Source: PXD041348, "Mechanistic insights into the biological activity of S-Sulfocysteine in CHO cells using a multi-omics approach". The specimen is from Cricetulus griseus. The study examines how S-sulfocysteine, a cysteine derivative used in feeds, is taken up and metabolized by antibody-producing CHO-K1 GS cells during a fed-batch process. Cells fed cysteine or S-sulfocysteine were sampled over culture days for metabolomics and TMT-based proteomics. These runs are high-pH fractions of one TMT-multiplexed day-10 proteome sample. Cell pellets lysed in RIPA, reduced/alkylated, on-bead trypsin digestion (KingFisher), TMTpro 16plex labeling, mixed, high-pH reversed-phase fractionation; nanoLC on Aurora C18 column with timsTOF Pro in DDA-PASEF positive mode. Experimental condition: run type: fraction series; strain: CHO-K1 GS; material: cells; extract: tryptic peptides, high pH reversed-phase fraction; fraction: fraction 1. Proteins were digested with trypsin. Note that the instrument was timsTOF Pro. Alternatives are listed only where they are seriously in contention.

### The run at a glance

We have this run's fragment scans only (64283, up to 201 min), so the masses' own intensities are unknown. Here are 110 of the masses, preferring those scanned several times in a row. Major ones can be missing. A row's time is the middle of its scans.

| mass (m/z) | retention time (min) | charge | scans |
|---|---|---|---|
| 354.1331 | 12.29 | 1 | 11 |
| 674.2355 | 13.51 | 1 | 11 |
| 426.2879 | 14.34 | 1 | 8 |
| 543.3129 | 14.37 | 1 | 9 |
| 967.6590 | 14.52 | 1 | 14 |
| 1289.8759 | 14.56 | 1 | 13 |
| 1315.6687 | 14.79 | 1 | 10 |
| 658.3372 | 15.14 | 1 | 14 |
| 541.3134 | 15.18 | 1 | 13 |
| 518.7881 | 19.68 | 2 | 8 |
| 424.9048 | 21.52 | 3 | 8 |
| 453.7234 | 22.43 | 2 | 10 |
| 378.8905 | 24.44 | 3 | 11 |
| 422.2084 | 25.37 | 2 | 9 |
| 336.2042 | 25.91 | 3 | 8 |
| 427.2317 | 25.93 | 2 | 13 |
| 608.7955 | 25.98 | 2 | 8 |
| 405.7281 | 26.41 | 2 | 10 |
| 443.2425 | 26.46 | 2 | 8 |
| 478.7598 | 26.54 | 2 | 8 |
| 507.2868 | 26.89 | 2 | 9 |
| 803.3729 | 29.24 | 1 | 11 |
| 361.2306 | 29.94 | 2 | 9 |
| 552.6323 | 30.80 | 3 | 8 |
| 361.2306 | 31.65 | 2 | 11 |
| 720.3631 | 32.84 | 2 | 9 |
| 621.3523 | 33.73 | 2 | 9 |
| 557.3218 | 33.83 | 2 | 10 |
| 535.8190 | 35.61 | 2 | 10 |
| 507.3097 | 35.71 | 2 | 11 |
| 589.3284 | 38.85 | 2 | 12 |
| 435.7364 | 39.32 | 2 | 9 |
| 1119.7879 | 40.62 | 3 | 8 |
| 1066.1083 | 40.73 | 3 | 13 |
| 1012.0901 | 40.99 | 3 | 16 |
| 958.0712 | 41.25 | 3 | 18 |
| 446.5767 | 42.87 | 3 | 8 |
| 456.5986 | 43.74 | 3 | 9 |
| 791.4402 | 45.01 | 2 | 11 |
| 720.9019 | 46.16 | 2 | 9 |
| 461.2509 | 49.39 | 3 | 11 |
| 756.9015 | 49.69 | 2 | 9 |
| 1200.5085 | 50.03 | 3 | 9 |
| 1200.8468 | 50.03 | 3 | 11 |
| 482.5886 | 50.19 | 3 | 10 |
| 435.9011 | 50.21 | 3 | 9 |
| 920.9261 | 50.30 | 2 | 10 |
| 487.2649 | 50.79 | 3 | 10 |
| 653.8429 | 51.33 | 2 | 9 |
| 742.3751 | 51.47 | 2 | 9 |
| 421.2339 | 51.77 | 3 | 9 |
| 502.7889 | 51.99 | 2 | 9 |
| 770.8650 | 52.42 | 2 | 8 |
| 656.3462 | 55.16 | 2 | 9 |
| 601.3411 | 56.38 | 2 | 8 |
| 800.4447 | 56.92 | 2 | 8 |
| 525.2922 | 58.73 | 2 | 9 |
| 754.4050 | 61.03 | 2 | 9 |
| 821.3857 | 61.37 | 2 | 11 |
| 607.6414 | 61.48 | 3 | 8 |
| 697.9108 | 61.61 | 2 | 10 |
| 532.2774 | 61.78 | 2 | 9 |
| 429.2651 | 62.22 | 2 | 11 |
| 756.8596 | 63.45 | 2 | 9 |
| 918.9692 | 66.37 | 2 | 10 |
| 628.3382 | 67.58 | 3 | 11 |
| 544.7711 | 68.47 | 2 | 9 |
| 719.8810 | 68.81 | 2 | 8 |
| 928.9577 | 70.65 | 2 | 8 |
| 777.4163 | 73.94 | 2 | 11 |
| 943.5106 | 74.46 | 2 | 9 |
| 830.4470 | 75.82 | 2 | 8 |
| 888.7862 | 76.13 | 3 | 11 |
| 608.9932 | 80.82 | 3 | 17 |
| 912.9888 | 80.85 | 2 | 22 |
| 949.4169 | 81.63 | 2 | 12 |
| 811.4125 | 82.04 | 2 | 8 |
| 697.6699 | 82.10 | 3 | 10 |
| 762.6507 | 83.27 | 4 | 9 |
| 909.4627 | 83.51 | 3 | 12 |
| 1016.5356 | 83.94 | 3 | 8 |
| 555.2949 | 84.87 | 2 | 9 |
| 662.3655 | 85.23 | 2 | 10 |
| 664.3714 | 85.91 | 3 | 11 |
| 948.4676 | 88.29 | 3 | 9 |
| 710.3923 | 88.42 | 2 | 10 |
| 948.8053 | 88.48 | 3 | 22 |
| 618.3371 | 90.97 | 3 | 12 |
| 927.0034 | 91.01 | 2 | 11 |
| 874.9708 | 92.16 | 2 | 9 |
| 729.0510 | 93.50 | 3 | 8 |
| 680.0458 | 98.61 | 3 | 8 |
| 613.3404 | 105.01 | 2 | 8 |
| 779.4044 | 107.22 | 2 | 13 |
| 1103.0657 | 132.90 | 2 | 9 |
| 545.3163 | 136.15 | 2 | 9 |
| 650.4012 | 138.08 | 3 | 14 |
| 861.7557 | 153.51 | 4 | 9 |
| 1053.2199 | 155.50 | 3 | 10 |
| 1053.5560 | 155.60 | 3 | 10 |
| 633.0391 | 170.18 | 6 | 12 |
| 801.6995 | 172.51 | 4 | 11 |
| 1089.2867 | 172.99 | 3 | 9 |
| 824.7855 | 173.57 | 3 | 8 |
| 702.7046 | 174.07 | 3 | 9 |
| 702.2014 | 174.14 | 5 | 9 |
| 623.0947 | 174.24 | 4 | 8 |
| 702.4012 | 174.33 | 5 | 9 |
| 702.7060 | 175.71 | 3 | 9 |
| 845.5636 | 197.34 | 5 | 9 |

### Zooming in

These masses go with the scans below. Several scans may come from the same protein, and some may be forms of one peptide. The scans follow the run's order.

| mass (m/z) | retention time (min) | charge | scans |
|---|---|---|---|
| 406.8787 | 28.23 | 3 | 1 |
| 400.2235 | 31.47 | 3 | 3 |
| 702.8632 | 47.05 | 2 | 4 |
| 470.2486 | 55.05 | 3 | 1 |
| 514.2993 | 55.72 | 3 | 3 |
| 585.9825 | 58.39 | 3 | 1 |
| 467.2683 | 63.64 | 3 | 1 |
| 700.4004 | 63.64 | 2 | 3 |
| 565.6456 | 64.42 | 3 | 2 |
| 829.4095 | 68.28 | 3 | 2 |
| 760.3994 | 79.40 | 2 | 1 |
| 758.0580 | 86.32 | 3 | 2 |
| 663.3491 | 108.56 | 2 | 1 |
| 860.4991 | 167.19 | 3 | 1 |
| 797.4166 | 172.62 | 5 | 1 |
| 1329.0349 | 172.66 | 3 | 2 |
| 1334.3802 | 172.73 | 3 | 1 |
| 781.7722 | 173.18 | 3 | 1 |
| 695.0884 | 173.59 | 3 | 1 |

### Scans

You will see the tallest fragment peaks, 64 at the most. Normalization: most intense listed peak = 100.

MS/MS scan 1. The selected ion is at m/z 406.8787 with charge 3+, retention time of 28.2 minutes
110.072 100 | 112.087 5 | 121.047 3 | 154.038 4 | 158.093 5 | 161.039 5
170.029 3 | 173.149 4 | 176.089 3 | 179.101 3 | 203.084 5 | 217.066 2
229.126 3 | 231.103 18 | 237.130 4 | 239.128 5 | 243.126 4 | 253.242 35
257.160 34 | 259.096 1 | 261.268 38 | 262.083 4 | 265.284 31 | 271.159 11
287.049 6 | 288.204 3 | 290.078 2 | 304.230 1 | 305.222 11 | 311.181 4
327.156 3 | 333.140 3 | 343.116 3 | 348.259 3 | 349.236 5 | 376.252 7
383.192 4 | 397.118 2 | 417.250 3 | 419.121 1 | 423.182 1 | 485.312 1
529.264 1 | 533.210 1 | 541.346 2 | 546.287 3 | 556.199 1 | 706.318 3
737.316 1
Candidates, best first:
1. (+304.21)-AHC(+57.02)EELR - 0.98
Source protein: Eukaryotic translation initiation factor 5B (Eif5b, A0A8C2LV21)
Fragment ions:
ion	m/z
y2 +LR	288.204
y3 +E	417.250
y4 +E	546.287
y5 +C(+57.02)	706.318
b1 +(+304.21)-A	376.252
b2++ +H	257.160
y1-NH3	158.093
y4-NH3	529.264
a1	348.259
a2	485.312
int. C(+57.02)EE	419.121
immonium H	110.072
immonium R-NH3	112.087

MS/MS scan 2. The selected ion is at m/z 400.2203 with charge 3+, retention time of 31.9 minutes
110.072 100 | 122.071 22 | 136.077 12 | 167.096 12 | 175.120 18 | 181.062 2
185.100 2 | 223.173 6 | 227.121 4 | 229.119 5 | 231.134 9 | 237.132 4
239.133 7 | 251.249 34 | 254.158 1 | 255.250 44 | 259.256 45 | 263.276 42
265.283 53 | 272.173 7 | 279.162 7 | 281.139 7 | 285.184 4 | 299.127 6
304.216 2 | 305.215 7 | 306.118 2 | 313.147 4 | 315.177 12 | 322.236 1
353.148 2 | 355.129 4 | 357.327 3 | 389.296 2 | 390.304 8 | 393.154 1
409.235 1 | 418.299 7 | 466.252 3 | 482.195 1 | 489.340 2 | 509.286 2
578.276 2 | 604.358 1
Candidates, best first:
1. (+304.21)-IADEGHPR - 0.99
Source protein: RNA polymerase-associated protein CTR9 homolog (Ctr9, G3HYL1)
Fragment ions:
ion	m/z
y1 +R	175.120
y2 +P	272.173
y3 +H	409.235
y4 +G	466.252
b1 +(+304.21)-I	418.299
b2 +A	489.340
b3 +D	604.358
y5-NH3	578.276
a1	390.304
immonium H	110.072
whole tag	305.215

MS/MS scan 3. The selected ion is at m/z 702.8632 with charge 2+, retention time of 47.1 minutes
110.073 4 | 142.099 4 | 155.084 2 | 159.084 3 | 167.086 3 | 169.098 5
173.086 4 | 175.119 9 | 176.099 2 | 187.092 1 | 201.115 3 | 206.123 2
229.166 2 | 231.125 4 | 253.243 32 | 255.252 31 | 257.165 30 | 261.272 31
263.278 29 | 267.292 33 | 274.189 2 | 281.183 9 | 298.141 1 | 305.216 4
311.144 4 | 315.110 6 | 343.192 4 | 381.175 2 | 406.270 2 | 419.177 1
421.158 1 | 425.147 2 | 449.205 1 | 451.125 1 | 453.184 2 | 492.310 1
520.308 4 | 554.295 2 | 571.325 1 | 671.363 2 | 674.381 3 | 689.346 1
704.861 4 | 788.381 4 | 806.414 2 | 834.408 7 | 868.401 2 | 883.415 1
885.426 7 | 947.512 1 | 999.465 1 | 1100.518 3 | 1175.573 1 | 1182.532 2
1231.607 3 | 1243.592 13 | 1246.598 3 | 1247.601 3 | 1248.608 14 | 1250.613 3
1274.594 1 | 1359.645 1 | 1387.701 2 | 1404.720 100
Candidates, best first:
1. (+304.21)-TNPGC(+57.02)PAEVR - 0.99
Source protein: RNA polymerase-associated protein CTR9 homolog (Ctr9, G3HYL1)
Fragment ions:
ion	m/z
y1 +R	175.119
y2 +V	274.189
y5 +PAE	571.325
y7 +GC(+57.02)	788.381
y8 +P	885.426
y9 +N	999.465
b1 +(+304.21)-T	406.270
b2 +N	520.308
b4 +PG	674.381
b5 +C(+57.02)	834.408
y2-NH3	257.165
y5-NH3	554.295
y8-NH3	868.401
a2	492.310
a5	806.414
parent	1404.720
whole tag	305.216

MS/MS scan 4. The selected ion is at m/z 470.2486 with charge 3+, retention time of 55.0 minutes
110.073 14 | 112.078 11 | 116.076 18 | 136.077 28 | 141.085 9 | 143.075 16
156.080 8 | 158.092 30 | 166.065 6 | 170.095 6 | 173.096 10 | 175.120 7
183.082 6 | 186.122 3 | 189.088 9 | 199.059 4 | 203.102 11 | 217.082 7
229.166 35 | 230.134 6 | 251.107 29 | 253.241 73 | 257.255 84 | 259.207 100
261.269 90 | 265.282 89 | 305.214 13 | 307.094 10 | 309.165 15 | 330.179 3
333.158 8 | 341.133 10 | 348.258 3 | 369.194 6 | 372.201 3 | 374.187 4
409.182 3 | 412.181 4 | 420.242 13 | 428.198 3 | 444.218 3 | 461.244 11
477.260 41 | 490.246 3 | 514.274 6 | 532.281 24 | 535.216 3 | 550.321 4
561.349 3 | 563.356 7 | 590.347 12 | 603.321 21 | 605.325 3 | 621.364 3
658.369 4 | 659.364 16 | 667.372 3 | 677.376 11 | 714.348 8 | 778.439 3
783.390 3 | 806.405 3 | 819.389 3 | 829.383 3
Candidates, best first:
1. (+304.21)-DGLSEAAAQSR - 0.99
Source protein: Bifunctional coenzyme A synthase (Coasy, G3HLX5)
Fragment ions:
ion	m/z
y1 +R	175.120
y4 +AQS	461.244
y5 +A	532.281
y6 +A	603.321
y8 +SE	819.389
b1 +(+304.21)-D	420.242
b2 +G	477.260
b3 +L	590.347
b4 +S	677.376
y1-NH3	158.092
y3-H2O	372.201
y4-NH3	444.218
y5-H2O	514.274
y7-H2O	714.348
b4-H2O	659.364
whole tag	305.214

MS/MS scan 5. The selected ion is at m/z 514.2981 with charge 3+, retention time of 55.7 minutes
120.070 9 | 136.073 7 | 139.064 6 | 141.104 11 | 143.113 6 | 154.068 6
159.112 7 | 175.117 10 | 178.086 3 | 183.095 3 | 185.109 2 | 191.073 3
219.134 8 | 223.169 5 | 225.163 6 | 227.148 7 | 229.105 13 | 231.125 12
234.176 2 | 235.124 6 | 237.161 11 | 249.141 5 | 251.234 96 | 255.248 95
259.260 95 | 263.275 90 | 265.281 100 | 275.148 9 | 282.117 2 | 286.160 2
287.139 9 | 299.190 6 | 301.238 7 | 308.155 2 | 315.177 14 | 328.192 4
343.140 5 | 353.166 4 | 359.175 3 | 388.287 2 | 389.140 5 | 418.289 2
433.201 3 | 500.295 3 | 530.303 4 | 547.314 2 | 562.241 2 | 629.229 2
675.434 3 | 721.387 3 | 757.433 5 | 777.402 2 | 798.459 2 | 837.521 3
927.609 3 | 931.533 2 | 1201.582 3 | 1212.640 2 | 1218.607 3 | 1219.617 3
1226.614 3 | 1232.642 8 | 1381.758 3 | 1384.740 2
Candidates, best first:
1. (+304.21)-LK(+304.21)EEEER - 0.35
Source protein: Eukaryotic translation initiation factor 5B (Eif5b, A0A8C2LV21), if the peptide is right
Fragment ions:
ion	m/z
y1 +R	175.117
y3 +EE	433.201
y4 +E	562.241
y2-NH3	287.139

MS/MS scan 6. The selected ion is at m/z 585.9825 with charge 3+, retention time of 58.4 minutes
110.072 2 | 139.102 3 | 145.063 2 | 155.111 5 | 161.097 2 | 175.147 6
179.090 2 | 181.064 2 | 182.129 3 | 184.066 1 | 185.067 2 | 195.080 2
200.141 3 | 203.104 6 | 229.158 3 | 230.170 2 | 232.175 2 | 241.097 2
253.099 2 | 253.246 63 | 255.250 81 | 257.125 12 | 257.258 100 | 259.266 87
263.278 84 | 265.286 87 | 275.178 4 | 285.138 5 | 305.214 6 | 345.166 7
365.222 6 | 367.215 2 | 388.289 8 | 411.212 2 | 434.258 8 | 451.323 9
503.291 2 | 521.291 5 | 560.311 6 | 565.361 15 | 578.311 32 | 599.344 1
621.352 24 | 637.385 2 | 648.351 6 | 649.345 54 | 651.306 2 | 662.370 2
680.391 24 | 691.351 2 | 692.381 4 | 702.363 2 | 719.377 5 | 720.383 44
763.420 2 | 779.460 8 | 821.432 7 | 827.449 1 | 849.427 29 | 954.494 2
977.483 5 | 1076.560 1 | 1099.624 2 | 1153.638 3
Candidates, best first:
1. (+304.21)-ESGAAEQVDNK(+304.21) - 0.99
Source protein: Rabankyrin-5 (Ankfy1, A0A9J7GDE8)
Fragment ions:
ion	m/z
y1 +K(+304.21)	451.323
y2 +N	565.361
y3 +D	680.391
y4 +V	779.460
b1 +(+304.21)-E	434.258
b2 +S	521.291
b3 +G	578.311
b4 +A	649.345
b5 +A	720.383
b6 +E	849.427
b7 +Q	977.483
b8 +V	1076.560
y3-H2O	662.370
b3-H2O	560.311
b5-H2O	702.363
a4	621.352
a6	821.432
whole tag	305.214

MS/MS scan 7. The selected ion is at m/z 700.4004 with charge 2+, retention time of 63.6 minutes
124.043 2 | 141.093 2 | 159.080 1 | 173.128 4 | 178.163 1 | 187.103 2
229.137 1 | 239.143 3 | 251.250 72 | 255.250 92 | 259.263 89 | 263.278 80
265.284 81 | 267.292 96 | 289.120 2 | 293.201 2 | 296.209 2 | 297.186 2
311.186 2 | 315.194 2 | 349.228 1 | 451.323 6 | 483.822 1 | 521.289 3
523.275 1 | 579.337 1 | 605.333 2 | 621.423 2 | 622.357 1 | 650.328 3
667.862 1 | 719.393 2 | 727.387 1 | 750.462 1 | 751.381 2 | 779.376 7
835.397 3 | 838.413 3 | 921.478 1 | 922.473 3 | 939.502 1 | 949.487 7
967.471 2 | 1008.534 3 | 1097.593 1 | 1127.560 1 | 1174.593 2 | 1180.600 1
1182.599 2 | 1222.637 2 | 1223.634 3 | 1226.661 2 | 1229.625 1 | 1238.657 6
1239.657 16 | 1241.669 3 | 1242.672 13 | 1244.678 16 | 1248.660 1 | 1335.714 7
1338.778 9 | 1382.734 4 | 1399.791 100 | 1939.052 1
Candidates, best first:
1. (+304.21)-SEEEGLK(+304.21) - 0.90
Source protein: Eukaryotic translation initiation factor 5B (Eif5b, A0A8C2LV21)
Fragment ions:
ion	m/z
y1 +K(+304.21)	451.323
y3 +GL	621.423
y4 +E	750.462
y6 +EE	1008.534
b2 +(+304.21)-SE	521.289
b3 +E	650.328
b4 +E	779.376
b6 +GL	949.487
a4	751.381
a6	921.478
parent	1399.791

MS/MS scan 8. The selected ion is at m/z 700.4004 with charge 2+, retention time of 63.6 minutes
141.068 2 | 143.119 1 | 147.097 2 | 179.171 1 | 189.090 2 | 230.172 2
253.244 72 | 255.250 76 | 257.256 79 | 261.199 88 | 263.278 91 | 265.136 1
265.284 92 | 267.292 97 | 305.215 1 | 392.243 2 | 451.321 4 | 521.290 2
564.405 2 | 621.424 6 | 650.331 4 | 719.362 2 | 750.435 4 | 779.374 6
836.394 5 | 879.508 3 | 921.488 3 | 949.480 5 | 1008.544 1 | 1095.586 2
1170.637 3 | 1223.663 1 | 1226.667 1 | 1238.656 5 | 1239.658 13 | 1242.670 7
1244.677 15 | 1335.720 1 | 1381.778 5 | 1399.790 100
Same precursor as scan 7 and at about the same time. The peaks in common include scan 7's b2, b3, b4, b6, y1, y3 and y6.
Candidates, best first:
1. (+304.21)-SEEEGLK(+304.21) - 0.90
Source protein: Eukaryotic translation initiation factor 5B (Eif5b, A0A8C2LV21)
Fragment ions:
ion	m/z
y1 +K(+304.21)	451.321
y2 +L	564.405
y3 +G	621.424
y5 +EE	879.508
y6 +E	1008.544
b1 +(+304.21)-S	392.243
b2 +E	521.290
b3 +E	650.331
b4 +E	779.374
b5 +G	836.394
b6 +L	949.480
a6	921.488
parent	1399.790
whole tag	305.215

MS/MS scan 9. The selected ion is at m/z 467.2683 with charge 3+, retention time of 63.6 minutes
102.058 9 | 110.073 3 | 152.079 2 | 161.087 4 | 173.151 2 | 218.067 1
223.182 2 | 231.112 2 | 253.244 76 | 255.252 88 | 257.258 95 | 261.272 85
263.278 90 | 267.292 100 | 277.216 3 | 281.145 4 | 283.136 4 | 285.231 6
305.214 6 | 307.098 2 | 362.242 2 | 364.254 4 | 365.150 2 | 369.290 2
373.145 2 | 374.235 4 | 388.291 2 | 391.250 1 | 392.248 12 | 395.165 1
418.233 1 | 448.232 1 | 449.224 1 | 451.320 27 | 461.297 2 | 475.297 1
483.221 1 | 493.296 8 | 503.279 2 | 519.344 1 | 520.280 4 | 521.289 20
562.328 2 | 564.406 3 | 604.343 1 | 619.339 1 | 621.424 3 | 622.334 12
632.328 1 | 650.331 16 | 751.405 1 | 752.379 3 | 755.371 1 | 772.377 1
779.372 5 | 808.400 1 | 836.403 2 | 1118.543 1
Same neutral mass as scan 7, in a different charge state and at about the same time. Shared peaks include scan 7's b2, b3, b4, y1 and y3.
Candidates, best first:
1. (+304.21)-SEEEGLK(+304.21) - 0.99
Source protein: Eukaryotic translation initiation factor 5B (Eif5b, A0A8C2LV21)
Fragment ions:
ion	m/z
y1 +K(+304.21)	451.320
y2 +L	564.406
y3 +G	621.424
b1 +(+304.21)-S	392.248
b2 +E	521.289
b3 +E	650.331
b4 +E	779.372
b5 +G	836.403
b2-H2O	503.279
b3-H2O	632.328
a1	364.254
a2	493.296
a3	622.334
a5	808.400
whole tag	305.214

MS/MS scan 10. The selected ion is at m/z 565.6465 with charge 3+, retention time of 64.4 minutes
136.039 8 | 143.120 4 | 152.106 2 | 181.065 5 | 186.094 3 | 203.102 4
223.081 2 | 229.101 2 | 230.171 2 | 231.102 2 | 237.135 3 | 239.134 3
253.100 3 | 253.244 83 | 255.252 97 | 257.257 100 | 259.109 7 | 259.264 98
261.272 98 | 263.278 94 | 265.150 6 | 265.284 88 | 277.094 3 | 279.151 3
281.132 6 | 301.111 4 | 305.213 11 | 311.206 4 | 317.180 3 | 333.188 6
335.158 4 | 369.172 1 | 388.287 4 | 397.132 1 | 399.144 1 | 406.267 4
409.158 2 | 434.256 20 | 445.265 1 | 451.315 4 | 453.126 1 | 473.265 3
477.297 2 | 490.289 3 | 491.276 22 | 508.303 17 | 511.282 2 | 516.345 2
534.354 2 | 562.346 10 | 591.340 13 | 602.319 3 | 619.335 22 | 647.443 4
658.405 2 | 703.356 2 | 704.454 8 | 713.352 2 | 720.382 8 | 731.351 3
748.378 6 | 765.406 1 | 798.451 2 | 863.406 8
Candidates, best first:
1. (+304.21)-EGQEDQGLT(-18.01)K(+304.21) - 0.40
Source protein: Polypyrimidine tract-binding protein 1 (LOC113838085, A0A8C2LBW3), if the peptide is right
Fragment ions:
ion	m/z
y1 +K(+304.21)	451.315
y2 +T(-18.01)	534.354
y3 +L	647.443
y4 +G	704.454
b1 +(+304.21)-E	434.256
b2 +G	491.276
b3 +Q	619.335
b4 +E	748.378
b5 +D	863.406
y2-H2O	516.345
b2-H2O	473.265
b4-NH3	731.351
a1	406.267
a3	591.340
a4	720.382
whole tag	305.213

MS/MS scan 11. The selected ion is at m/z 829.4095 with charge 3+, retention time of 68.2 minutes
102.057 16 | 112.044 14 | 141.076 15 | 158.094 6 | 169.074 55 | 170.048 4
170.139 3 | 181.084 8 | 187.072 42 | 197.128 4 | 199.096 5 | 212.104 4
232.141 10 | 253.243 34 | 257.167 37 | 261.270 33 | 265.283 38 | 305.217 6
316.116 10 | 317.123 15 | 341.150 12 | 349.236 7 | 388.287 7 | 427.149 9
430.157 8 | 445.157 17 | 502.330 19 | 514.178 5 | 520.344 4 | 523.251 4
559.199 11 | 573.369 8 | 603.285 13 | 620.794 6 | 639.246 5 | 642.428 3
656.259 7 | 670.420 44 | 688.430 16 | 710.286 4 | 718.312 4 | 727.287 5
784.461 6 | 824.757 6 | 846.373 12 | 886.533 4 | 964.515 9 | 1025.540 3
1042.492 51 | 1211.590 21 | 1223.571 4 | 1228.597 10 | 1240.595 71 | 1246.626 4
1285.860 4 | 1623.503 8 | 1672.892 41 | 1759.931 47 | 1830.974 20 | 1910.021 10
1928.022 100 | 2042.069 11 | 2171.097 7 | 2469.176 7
Candidates, best first:
1. (+42.01)-SGEENPASK(+304.21)PTPVQDAQGDGR - 0.99
Source protein: Platelet-activating factor acetylhydrolase IB subunit alpha1 (Pafah1b3, A0A9J7GHW1)
Fragment ions:
ion	m/z
y2 +GR	232.141
y6	603.285
y7 +D	718.312
y8 +Q	846.373
y10 +PV	1042.492
y12 +PT	1240.595
y12++	620.794
y13 +K(+304.21)	1672.892
y14 +S	1759.931
y15 +A	1830.974
y16 +P	1928.022
y16++	964.515
y17 +N	2042.069
y18 +E	2171.097
b2 +(+42.01)-SG	187.072
b3 +E	316.116
b4 +E	445.157
b5 +N	559.199
b6 +P	656.259
b7 +A	727.287
b9 +SK(+304.21)	1246.626
y1-NH3	158.094
y12-NH3	1223.571
y16-H2O	1910.021
b4-H2O	427.149
int. PV	197.128
int. NP	212.104
int. GEEN	430.157
int. SK(+304.21)-H2O	502.330
int. SK(+304.21)	520.344
int. PASK(+304.21)	688.430
int. PASK(+304.21)PT	886.533
whole tag	305.217

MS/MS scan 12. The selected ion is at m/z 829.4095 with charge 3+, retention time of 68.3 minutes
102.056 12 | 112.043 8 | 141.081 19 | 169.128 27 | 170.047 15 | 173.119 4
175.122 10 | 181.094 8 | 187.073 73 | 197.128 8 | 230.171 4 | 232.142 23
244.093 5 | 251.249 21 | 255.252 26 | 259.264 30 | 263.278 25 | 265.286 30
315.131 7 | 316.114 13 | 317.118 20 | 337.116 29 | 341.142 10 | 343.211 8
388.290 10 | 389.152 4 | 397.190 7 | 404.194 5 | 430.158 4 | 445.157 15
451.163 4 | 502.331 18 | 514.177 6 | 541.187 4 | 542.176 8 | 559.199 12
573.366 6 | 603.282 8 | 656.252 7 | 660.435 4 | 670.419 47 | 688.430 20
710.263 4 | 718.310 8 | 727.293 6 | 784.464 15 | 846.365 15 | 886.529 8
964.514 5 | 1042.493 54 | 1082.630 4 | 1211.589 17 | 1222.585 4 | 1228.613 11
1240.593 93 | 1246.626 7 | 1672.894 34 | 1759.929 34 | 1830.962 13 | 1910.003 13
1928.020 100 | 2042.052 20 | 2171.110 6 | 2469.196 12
The same precursor as scan 11 and at about the same time. Recurring here: that scan's y12, y13, y14, y15, y16, y16++, y17 and y18.
Candidates, best first:
1. (+42.01)-SGEENPASK(+304.21)PTPVQDAQGDGR - 0.99
Source protein: Platelet-activating factor acetylhydrolase IB subunit alpha1 (Pafah1b3, A0A9J7GHW1)
Fragment ions:
ion	m/z
y1 +R	175.122
y2 +G	232.142
y4 +GD	404.194
y6 +AQ	603.282
y7 +D	718.310
y8 +Q	846.365
y10 +PV	1042.493
y12 +PT	1240.593
y13 +K(+304.21)	1672.894
y14 +S	1759.929
y15 +A	1830.962
y16 +P	1928.020
y16++	964.514
y17 +N	2042.052
y18 +E	2171.110
b2 +(+42.01)-SG	187.073
b3 +E	316.114
b4 +E	445.157
b5 +N	559.199
b6 +P	656.252
b7 +A	727.293
b9 +SK(+304.21)	1246.626
y12-H2O	1222.585
y16-H2O	1910.003
b5-H2O	541.187
b5-NH3	542.176
b7-NH3	710.263
b9-H2O	1228.613
a1	102.056
int. PV	197.128
int. EN	244.093
int. QDA	315.131
int. GEEN	430.158
int. PASK(+304.21)	688.430
int. PASK(+304.21)PT	886.529

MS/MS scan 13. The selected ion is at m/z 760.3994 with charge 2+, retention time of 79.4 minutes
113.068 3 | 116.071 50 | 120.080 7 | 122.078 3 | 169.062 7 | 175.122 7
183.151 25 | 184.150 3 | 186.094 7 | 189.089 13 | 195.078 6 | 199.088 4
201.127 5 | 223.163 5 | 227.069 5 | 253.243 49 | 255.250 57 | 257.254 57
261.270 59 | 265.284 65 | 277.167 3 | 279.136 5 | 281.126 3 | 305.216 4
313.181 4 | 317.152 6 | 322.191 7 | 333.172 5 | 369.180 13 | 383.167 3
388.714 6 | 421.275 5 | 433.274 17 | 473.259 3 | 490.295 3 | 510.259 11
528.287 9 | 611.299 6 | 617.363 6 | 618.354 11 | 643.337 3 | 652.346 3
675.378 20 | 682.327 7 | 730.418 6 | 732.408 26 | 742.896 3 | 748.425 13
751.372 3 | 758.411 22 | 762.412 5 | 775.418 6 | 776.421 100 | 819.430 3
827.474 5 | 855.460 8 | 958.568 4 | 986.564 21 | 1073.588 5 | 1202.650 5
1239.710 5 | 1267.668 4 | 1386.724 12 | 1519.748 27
Candidates, best first:
1. (+304.21)-QGQGTPLSETTP - 0.99
Source protein: Platelet-activating factor acetylhydrolase IB subunit alpha1 (Pafah1b3, A0A9J7GHW1)
Fragment ions:
ion	m/z
y1 +P	116.071
b1 +(+304.21)-Q	433.274
b2 +G	490.295
b3 +Q	618.354
b4 +G	675.378
b5 +T	776.421
b7 +PL	986.564
b8 +S	1073.588
b9 +E	1202.650
b5-H2O	758.411
b6-H2O	855.460
b11-H2O	1386.724
a5	748.425
a7	958.568
whole tag	305.216

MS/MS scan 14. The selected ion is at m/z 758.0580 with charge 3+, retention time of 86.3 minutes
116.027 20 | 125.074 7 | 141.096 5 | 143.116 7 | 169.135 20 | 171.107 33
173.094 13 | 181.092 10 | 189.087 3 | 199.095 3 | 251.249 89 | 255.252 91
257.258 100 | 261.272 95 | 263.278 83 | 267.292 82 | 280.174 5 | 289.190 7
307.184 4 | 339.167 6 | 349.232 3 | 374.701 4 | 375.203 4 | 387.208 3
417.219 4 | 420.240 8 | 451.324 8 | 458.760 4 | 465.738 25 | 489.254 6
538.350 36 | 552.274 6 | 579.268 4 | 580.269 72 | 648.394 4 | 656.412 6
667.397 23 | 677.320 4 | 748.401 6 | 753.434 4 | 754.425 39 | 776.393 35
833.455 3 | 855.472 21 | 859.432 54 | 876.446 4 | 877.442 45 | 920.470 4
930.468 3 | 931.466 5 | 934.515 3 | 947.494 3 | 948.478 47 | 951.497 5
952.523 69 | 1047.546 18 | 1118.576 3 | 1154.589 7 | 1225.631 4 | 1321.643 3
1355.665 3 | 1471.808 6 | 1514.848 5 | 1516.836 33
Candidates, best first:
1. (+304.21)-DC(+57.02)PVTAVASDPTSESK(+304.21) - 0.99
Source protein: Holocytochrome c-type synthase (LOC100763541, G3IDF9)
Fragment ions:
ion	m/z
y1 +K(+304.21)	451.324
y2 +S	538.350
y3 +E	667.397
y4 +S	754.425
y5 +T	855.472
y6 +P	952.523
y8 +SD	1154.589
y9 +A	1225.631
b1 +(+304.21)-D	420.240
b2 +C(+57.02)	580.269
b3 +P	677.320
b4 +V	776.393
b5 +T	877.442
b6 +A	948.478
b7 +V	1047.546
b8 +A	1118.576
y6-H2O	934.515
b5-H2O	859.432
b6-H2O	930.468
a2	552.274
a4	748.401

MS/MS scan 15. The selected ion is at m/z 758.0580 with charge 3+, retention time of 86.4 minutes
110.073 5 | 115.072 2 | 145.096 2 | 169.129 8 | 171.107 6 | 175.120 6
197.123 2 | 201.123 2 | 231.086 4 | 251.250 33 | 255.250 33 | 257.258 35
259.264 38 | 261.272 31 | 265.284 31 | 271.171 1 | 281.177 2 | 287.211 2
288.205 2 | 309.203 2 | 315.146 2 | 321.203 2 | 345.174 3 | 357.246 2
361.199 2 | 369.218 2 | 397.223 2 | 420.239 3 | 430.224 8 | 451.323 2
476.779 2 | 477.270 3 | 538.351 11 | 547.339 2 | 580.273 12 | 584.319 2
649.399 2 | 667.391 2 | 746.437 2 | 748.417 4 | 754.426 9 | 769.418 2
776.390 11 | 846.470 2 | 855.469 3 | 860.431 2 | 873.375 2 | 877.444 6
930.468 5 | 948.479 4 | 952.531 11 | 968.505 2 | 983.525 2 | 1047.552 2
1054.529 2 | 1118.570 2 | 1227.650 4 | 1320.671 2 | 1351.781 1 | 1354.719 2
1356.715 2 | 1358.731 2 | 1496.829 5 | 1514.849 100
Same precursor as scan 14 and at about the same time. Recurring here: that scan's b7, b8, y1, y2, y3, y4, y5 and y6.
Candidates, best first:
1. (+304.21)-DC(+57.02)PVTAVASDPTSESK(+304.21) - 0.99
Source protein: Holocytochrome c-type synthase (LOC100763541, G3IDF9)
Fragment ions:
ion	m/z
y1 +K(+304.21)	451.323
y2 +S	538.351
y3 +E	667.391
y4 +S	754.426
y5 +T	855.469
y6 +P	952.531
b1 +(+304.21)-D	420.239
b2 +C(+57.02)	580.273
b4 +PV	776.390
b5 +T	877.444
b6 +A	948.479
b7 +V	1047.552
b8 +A	1118.570
b6-H2O	930.468

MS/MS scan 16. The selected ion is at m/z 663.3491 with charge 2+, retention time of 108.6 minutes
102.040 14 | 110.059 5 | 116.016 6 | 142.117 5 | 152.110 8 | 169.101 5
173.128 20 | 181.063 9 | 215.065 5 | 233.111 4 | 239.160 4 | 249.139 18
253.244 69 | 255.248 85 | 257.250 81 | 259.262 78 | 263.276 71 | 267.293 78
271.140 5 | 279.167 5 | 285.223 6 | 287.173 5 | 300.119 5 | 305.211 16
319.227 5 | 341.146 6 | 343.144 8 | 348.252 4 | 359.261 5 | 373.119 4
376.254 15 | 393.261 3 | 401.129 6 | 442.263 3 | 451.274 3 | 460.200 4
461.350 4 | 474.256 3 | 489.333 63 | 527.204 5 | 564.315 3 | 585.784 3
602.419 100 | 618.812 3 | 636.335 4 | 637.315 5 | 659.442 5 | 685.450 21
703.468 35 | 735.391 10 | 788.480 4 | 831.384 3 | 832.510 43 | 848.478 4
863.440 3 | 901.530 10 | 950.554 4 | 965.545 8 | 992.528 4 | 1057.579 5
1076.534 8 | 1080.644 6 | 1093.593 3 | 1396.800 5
Candidates, best first:
1. (+304.21)-ALLTEC(+57.02)TVD - 0.99
Source protein: Rabankyrin-5 (Ankfy1, A0A9J7GDE8)
Fragment ions:
ion	m/z
y2 +VD	233.111
b1 +(+304.21)-A	376.254
b2 +L	489.333
b3 +L	602.419
b4 +T	703.468
b5 +E	832.510
b6 +C(+57.02)	992.528
b7 +T	1093.593
b4-H2O	685.450
a1	348.252

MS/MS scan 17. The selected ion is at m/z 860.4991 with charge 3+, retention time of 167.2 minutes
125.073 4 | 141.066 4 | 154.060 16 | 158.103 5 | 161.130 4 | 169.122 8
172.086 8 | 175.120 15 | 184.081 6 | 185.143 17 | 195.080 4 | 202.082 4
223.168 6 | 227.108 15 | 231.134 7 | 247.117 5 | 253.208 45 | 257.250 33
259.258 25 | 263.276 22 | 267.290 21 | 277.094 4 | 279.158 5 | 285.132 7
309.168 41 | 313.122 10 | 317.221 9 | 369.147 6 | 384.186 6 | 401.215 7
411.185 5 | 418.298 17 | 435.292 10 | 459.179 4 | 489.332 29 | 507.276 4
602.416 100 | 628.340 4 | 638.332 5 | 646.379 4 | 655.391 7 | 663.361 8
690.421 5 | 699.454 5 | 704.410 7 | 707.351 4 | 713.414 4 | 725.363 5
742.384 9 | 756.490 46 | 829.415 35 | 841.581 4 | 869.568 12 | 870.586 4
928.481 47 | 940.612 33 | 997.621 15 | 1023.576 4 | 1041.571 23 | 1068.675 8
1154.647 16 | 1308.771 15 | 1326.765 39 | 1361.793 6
Candidates, best first:
1. (+304.21)-IAIPGLAGAGNSVLLVSNLNPER - 0.99
Source protein: Polypyrimidine tract-binding protein 1 (LOC113838085, A0A8C2LBW3)
Fragment ions:
ion	m/z
y1 +R	175.120
y3 +PE	401.215
y5 +LN	628.340
y6 +N	742.384
y7 +S	829.415
y8 +V	928.481
y9 +L	1041.571
y10 +L	1154.647
b1 +(+304.21)-I	418.298
b2 +A	489.332
b3 +I	602.416
b5 +PG	756.490
b6 +L	869.568
b7 +A	940.612
b8 +G	997.621
b9 +A	1068.675
b12 +GNS	1326.765
y3-NH3	384.186
y6-NH3	725.363
b12-H2O	1308.771
a6	841.581
int. NS	202.082

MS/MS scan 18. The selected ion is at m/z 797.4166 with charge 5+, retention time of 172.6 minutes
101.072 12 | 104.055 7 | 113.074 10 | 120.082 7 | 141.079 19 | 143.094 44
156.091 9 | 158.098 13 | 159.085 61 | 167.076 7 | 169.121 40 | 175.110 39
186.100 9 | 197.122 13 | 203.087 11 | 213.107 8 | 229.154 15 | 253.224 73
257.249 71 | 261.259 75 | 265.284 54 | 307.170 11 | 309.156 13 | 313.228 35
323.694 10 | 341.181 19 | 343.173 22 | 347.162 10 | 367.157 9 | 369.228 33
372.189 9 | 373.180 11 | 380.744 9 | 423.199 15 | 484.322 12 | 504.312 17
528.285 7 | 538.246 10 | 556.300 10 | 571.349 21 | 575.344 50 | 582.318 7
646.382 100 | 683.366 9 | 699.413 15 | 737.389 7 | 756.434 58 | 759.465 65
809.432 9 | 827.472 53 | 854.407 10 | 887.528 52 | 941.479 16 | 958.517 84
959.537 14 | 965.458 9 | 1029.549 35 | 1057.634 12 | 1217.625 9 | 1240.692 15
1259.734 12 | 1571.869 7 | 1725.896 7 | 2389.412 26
Candidates, best first:
1. (+304.21)-AQAALQAVNS(-18.01)VQSGNLALAASAAAVDAGM(+15.99)AMAGQSPVLR - 0.15
2. (+304.21)-AQAALQAVNSVQS(-18.01)GNLALAASAAAVDAGM(+15.99)AMAGQSPVLR - 0.10
3. (+304.21)-AQAALQAVNSVQSGNLALAAS(-18.01)AAAVDAGM(+15.99)AMAGQSPVLR - 0.05
The fragments leave the site open.
Source protein: Polypyrimidine tract-binding protein 1 (LOC113838085, A0A8C2LBW3), if the peptide is right
Fragment ions (best match):
ion	m/z
y4	484.322
y5 +S	571.349
y6 +Q	699.413
y7 +G	756.434
y8 +A	827.472
y9 +M	958.517
y10 +A	1029.549
b2 +(+304.21)-AQ	504.312
b3 +A	575.344
b4 +A	646.382
b5 +L	759.465
b6 +Q	887.528
b8 +AV	1057.634
b10 +NS(-18.01)	1240.692
y9-NH3	941.479
int. VQSG	372.189
immonium Q	101.072

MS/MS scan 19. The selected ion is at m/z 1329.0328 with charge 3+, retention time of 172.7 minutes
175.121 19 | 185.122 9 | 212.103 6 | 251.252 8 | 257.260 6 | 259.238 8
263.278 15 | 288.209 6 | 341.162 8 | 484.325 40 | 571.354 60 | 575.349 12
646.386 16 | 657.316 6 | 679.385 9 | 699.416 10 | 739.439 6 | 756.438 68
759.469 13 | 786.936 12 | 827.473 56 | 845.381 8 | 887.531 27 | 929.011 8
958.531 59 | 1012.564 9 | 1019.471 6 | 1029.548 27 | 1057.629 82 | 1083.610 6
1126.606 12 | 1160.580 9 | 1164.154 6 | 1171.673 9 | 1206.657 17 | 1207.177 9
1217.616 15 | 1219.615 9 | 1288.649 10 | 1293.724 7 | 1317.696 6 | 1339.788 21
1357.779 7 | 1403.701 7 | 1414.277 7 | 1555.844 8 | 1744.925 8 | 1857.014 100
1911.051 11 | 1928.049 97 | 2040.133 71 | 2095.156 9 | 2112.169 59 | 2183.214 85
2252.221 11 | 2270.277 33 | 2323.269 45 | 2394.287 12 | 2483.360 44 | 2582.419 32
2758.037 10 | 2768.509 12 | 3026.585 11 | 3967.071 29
Candidates, best first:
1. (+304.21)-AQAALQAVNSVQSGNLALAASAAAVDAGMAMAGQSPVLR - 0.99
Source protein: Polypyrimidine tract-binding protein 1 (LOC113838085, A0A8C2LBW3)
Fragment ions:
ion	m/z
y1 +R	175.121
y4 +PVL	484.325
y5 +S	571.354
y6 +Q	699.416
y7 +G	756.438
y8 +A	827.473
y9 +M	958.531
y10 +A	1029.548
y11 +M	1160.580
y12 +G	1217.616
y13 +A	1288.649
y14 +D	1403.701
b3 +(+304.21)-AQA	575.349
b4 +A	646.386
b5 +L	759.469
b6 +Q	887.531
b8 +AV	1057.629
b9 +N	1171.673
b11 +SV	1357.779
b16	1857.014
b17 +A	1928.049
b19 +LA	2112.169
b20 +A	2183.214
b21 +S	2270.277
b24 +AAA	2483.360
b25 +V	2582.419
b27 +DA	2768.509
b11-H2O	1339.788
b13-NH3	1555.844
b17-NH3	1911.051
b19-NH3	2095.156
b21-H2O	2252.221
b22-H2O	2323.269
b23-H2O	2394.287

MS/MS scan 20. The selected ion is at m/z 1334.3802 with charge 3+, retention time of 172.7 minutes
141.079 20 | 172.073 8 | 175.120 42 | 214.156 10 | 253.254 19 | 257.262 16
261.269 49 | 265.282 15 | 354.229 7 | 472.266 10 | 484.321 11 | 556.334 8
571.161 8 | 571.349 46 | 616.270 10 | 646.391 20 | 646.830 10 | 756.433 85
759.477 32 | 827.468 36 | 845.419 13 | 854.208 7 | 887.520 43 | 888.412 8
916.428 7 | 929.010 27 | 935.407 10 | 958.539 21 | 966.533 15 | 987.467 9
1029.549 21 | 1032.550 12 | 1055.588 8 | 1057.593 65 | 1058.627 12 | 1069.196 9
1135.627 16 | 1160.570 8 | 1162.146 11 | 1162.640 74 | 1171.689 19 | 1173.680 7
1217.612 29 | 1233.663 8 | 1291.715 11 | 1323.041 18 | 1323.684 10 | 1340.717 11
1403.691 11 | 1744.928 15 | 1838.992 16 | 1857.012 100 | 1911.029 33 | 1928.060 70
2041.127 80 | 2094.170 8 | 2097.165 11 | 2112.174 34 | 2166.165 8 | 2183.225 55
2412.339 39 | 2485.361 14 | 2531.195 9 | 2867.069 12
Against scan 19, this peptide measures about 16.04 Da heavier. The peaks in common include scan 19's b19, b20, y1, y4, y5, y7, y8 and y10.
Candidates, best first:
1. (+304.21)-AQAALQAVNSVQSGNLALAASAAAVDAGM(+15.99)AMAGQSPVLR - 0.85
Source protein: Polypyrimidine tract-binding protein 1 (LOC113838085, A0A8C2LBW3)
Fragment ions:
ion	m/z
y1 +R	175.120
y4 +PVL	484.321
y5 +S	571.349
y7 +GQ	756.433
y8 +A	827.468
y10 +AM	1029.549
b4	646.391
b5 +L	759.477
b6 +Q	887.520
b9 +AVN	1171.689
b16	1857.012
b17 +A	1928.060
b18 +L	2041.127
b19 +A	2112.174
b20 +A	2183.225
b23 +SAA	2412.339
b16-H2O	1838.992
b17-NH3	1911.029
b19-H2O	2094.170
b20-NH3	2166.165
int. GN	172.073

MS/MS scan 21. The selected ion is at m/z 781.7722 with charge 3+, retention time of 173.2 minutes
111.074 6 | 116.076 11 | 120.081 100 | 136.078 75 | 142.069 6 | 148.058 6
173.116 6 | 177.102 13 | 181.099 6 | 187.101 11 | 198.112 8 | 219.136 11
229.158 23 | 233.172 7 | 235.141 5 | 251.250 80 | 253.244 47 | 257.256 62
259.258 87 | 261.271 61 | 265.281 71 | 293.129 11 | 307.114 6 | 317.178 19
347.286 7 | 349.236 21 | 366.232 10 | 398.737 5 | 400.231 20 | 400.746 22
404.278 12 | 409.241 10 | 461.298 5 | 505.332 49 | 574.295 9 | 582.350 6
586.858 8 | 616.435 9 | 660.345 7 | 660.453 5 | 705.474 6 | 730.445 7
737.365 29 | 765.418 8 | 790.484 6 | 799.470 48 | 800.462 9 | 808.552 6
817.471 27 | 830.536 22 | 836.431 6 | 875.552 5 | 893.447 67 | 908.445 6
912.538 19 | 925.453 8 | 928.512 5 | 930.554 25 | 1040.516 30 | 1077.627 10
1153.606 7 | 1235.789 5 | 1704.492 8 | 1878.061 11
Candidates, best first:
1. (+304.21)-VTPQSLFILFGVYGDVQR - 0.99
Source protein: Polypyrimidine tract-binding protein 1 (LOC113838085, A0A8C2LBW3)
Fragment ions:
ion	m/z
y5	574.295
y6 +Y	737.365
y7 +V	836.431
y8 +G	893.447
y9 +F	1040.516
y10 +L	1153.606
b1 +(+304.21)-V	404.278
b2 +T	505.332
b4 +PQ	730.445
b5 +S	817.471
b6 +L	930.554
b7 +F	1077.627
b5-H2O	799.470
b5-NH3	800.462
b6-H2O	912.538
immonium F	120.081
immonium Y	136.078

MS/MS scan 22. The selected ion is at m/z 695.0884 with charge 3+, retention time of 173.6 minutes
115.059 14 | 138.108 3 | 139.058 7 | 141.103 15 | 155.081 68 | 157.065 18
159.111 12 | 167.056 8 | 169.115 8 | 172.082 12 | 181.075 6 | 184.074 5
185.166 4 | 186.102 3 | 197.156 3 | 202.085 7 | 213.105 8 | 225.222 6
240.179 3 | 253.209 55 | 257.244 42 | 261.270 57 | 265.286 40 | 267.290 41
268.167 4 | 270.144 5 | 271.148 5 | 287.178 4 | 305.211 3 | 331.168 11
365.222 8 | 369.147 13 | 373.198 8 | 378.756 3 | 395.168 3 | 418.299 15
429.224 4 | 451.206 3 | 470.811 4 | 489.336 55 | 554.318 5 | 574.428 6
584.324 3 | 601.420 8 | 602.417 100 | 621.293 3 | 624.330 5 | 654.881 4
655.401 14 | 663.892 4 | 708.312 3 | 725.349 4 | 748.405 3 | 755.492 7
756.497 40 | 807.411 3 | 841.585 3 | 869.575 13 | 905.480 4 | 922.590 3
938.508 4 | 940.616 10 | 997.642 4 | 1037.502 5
Compared with scan 17, the neutral mass is about 496.23 Da lighter. The peaks in common include that scan's b1, b2, b3, b5, b6, b7 and b8.
Candidates, best first:
1. (+304.21)-IAIPGLAGAGNSVLLVSNL - 0.80
Source protein: Polypyrimidine tract-binding protein 1 (LOC113838085, A0A8C2LBW3), if the peptide is right
Fragment ions:
ion	m/z
b1 +(+304.21)-I	418.299
b2 +A	489.336
b3 +I	602.417
b5 +PG	756.497
b6 +L	869.575
b7 +A	940.616
b8 +G	997.642
b7-H2O	922.590
a3	574.428
a6	841.585
int. IPG	268.167

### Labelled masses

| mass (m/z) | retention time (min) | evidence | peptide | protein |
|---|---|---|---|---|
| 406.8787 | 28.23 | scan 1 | (+304.21)-AHC(+57.02)EELR | Eif5b |
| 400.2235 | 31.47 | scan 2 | (+304.21)-IADEGHPR | Ctr9 |
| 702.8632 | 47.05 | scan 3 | (+304.21)-TNPGC(+57.02)PAEVR | Ctr9 |
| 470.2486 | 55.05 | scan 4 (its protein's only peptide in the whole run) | (+304.21)-DGLSEAAAQSR | Coasy (rests on one peptide) |
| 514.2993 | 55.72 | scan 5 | (+304.21)-LK(+304.21)EEEER (only a guess) | Eif5b, if the peptide is right |
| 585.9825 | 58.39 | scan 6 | (+304.21)-ESGAAEQVDNK(+304.21) | Ankfy1 |
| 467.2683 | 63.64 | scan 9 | (+304.21)-SEEEGLK(+304.21) | Eif5b |
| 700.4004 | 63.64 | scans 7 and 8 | (+304.21)-SEEEGLK(+304.21) | Eif5b |
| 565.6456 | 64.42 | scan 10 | (+304.21)-EGQEDQGLT(-18.01)K(+304.21) (only a guess) | Polypyrimidine tract-binding protein 1 (A0A8C2LBW3), if the peptide is right |
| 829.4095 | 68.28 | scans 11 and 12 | (+42.01)-SGEENPASK(+304.21)PTPVQDAQGDGR | Pafah1b3 |
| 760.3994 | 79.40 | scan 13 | (+304.21)-QGQGTPLSETTP | Pafah1b3 |
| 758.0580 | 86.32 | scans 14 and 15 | (+304.21)-DC(+57.02)PVTAVASDPTSESK(+304.21) | Holocytochrome c-type synthase (G3IDF9) |
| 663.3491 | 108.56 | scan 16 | (+304.21)-ALLTEC(+57.02)TVD | Ankfy1 |
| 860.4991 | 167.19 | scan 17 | (+304.21)-IAIPGLAGAGNSVLLVSNLNPER | Polypyrimidine tract-binding protein 1 (A0A8C2LBW3) |
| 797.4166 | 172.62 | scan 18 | (+304.21)-AQAALQAVNS(-18.01)VQSGNLALAASAAAVDAGM(+15.99)AMAGQSPVLR (only a guess) | Polypyrimidine tract-binding protein 1 (A0A8C2LBW3), if the peptide is right |
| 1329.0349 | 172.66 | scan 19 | (+304.21)-AQAALQAVNSVQSGNLALAASAAAVDAGMAMAGQSPVLR | Polypyrimidine tract-binding protein 1 (A0A8C2LBW3) |
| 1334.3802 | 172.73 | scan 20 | (+304.21)-AQAALQAVNSVQSGNLALAASAAAVDAGM(+15.99)AMAGQSPVLR | Polypyrimidine tract-binding protein 1 (A0A8C2LBW3) |
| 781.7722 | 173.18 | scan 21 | (+304.21)-VTPQSLFILFGVYGDVQR | Polypyrimidine tract-binding protein 1 (A0A8C2LBW3) |
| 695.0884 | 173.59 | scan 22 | (+304.21)-IAIPGLAGAGNSVLLVSNL (uncertain) | Polypyrimidine tract-binding protein 1 (A0A8C2LBW3), if the peptide is right |

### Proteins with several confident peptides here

- Scans 1, 7, 8 and 9: 2 peptides of Eukaryotic translation initiation factor 5B (Eif5b, A0A8C2LV21). These scans cover residues 275-281 and 848-854 of its 1217 residues. Scan 5 may belong here too.
- Scans 2 and 3: 2 peptides of RNA polymerase-associated protein CTR9 homolog (Ctr9, G3HYL1). These scans cover residues 192-201 and 1028-1035 of its 1171 residues.
- Scans 6 and 16: 2 peptides of Rabankyrin-5 (Ankfy1, A0A9J7GDE8). These scans cover residues 860-870 and 990-998 of its 1169 residues.
- Scans 11, 12 and 13: 2 peptides of Platelet-activating factor acetylhydrolase IB subunit alpha1 (Pafah1b3, A0A9J7GHW1). These scans cover residues 47-67 and 265-276 of its 276 residues.
- Scans 17, 19, 20 and 21: 3 peptides of Polypyrimidine tract-binding protein 1 (LOC113838085, A0A8C2LBW3). These scans cover residues 146-184 and 350-390 of its 555 residues. Scans 10, 18 and 22 may belong here too.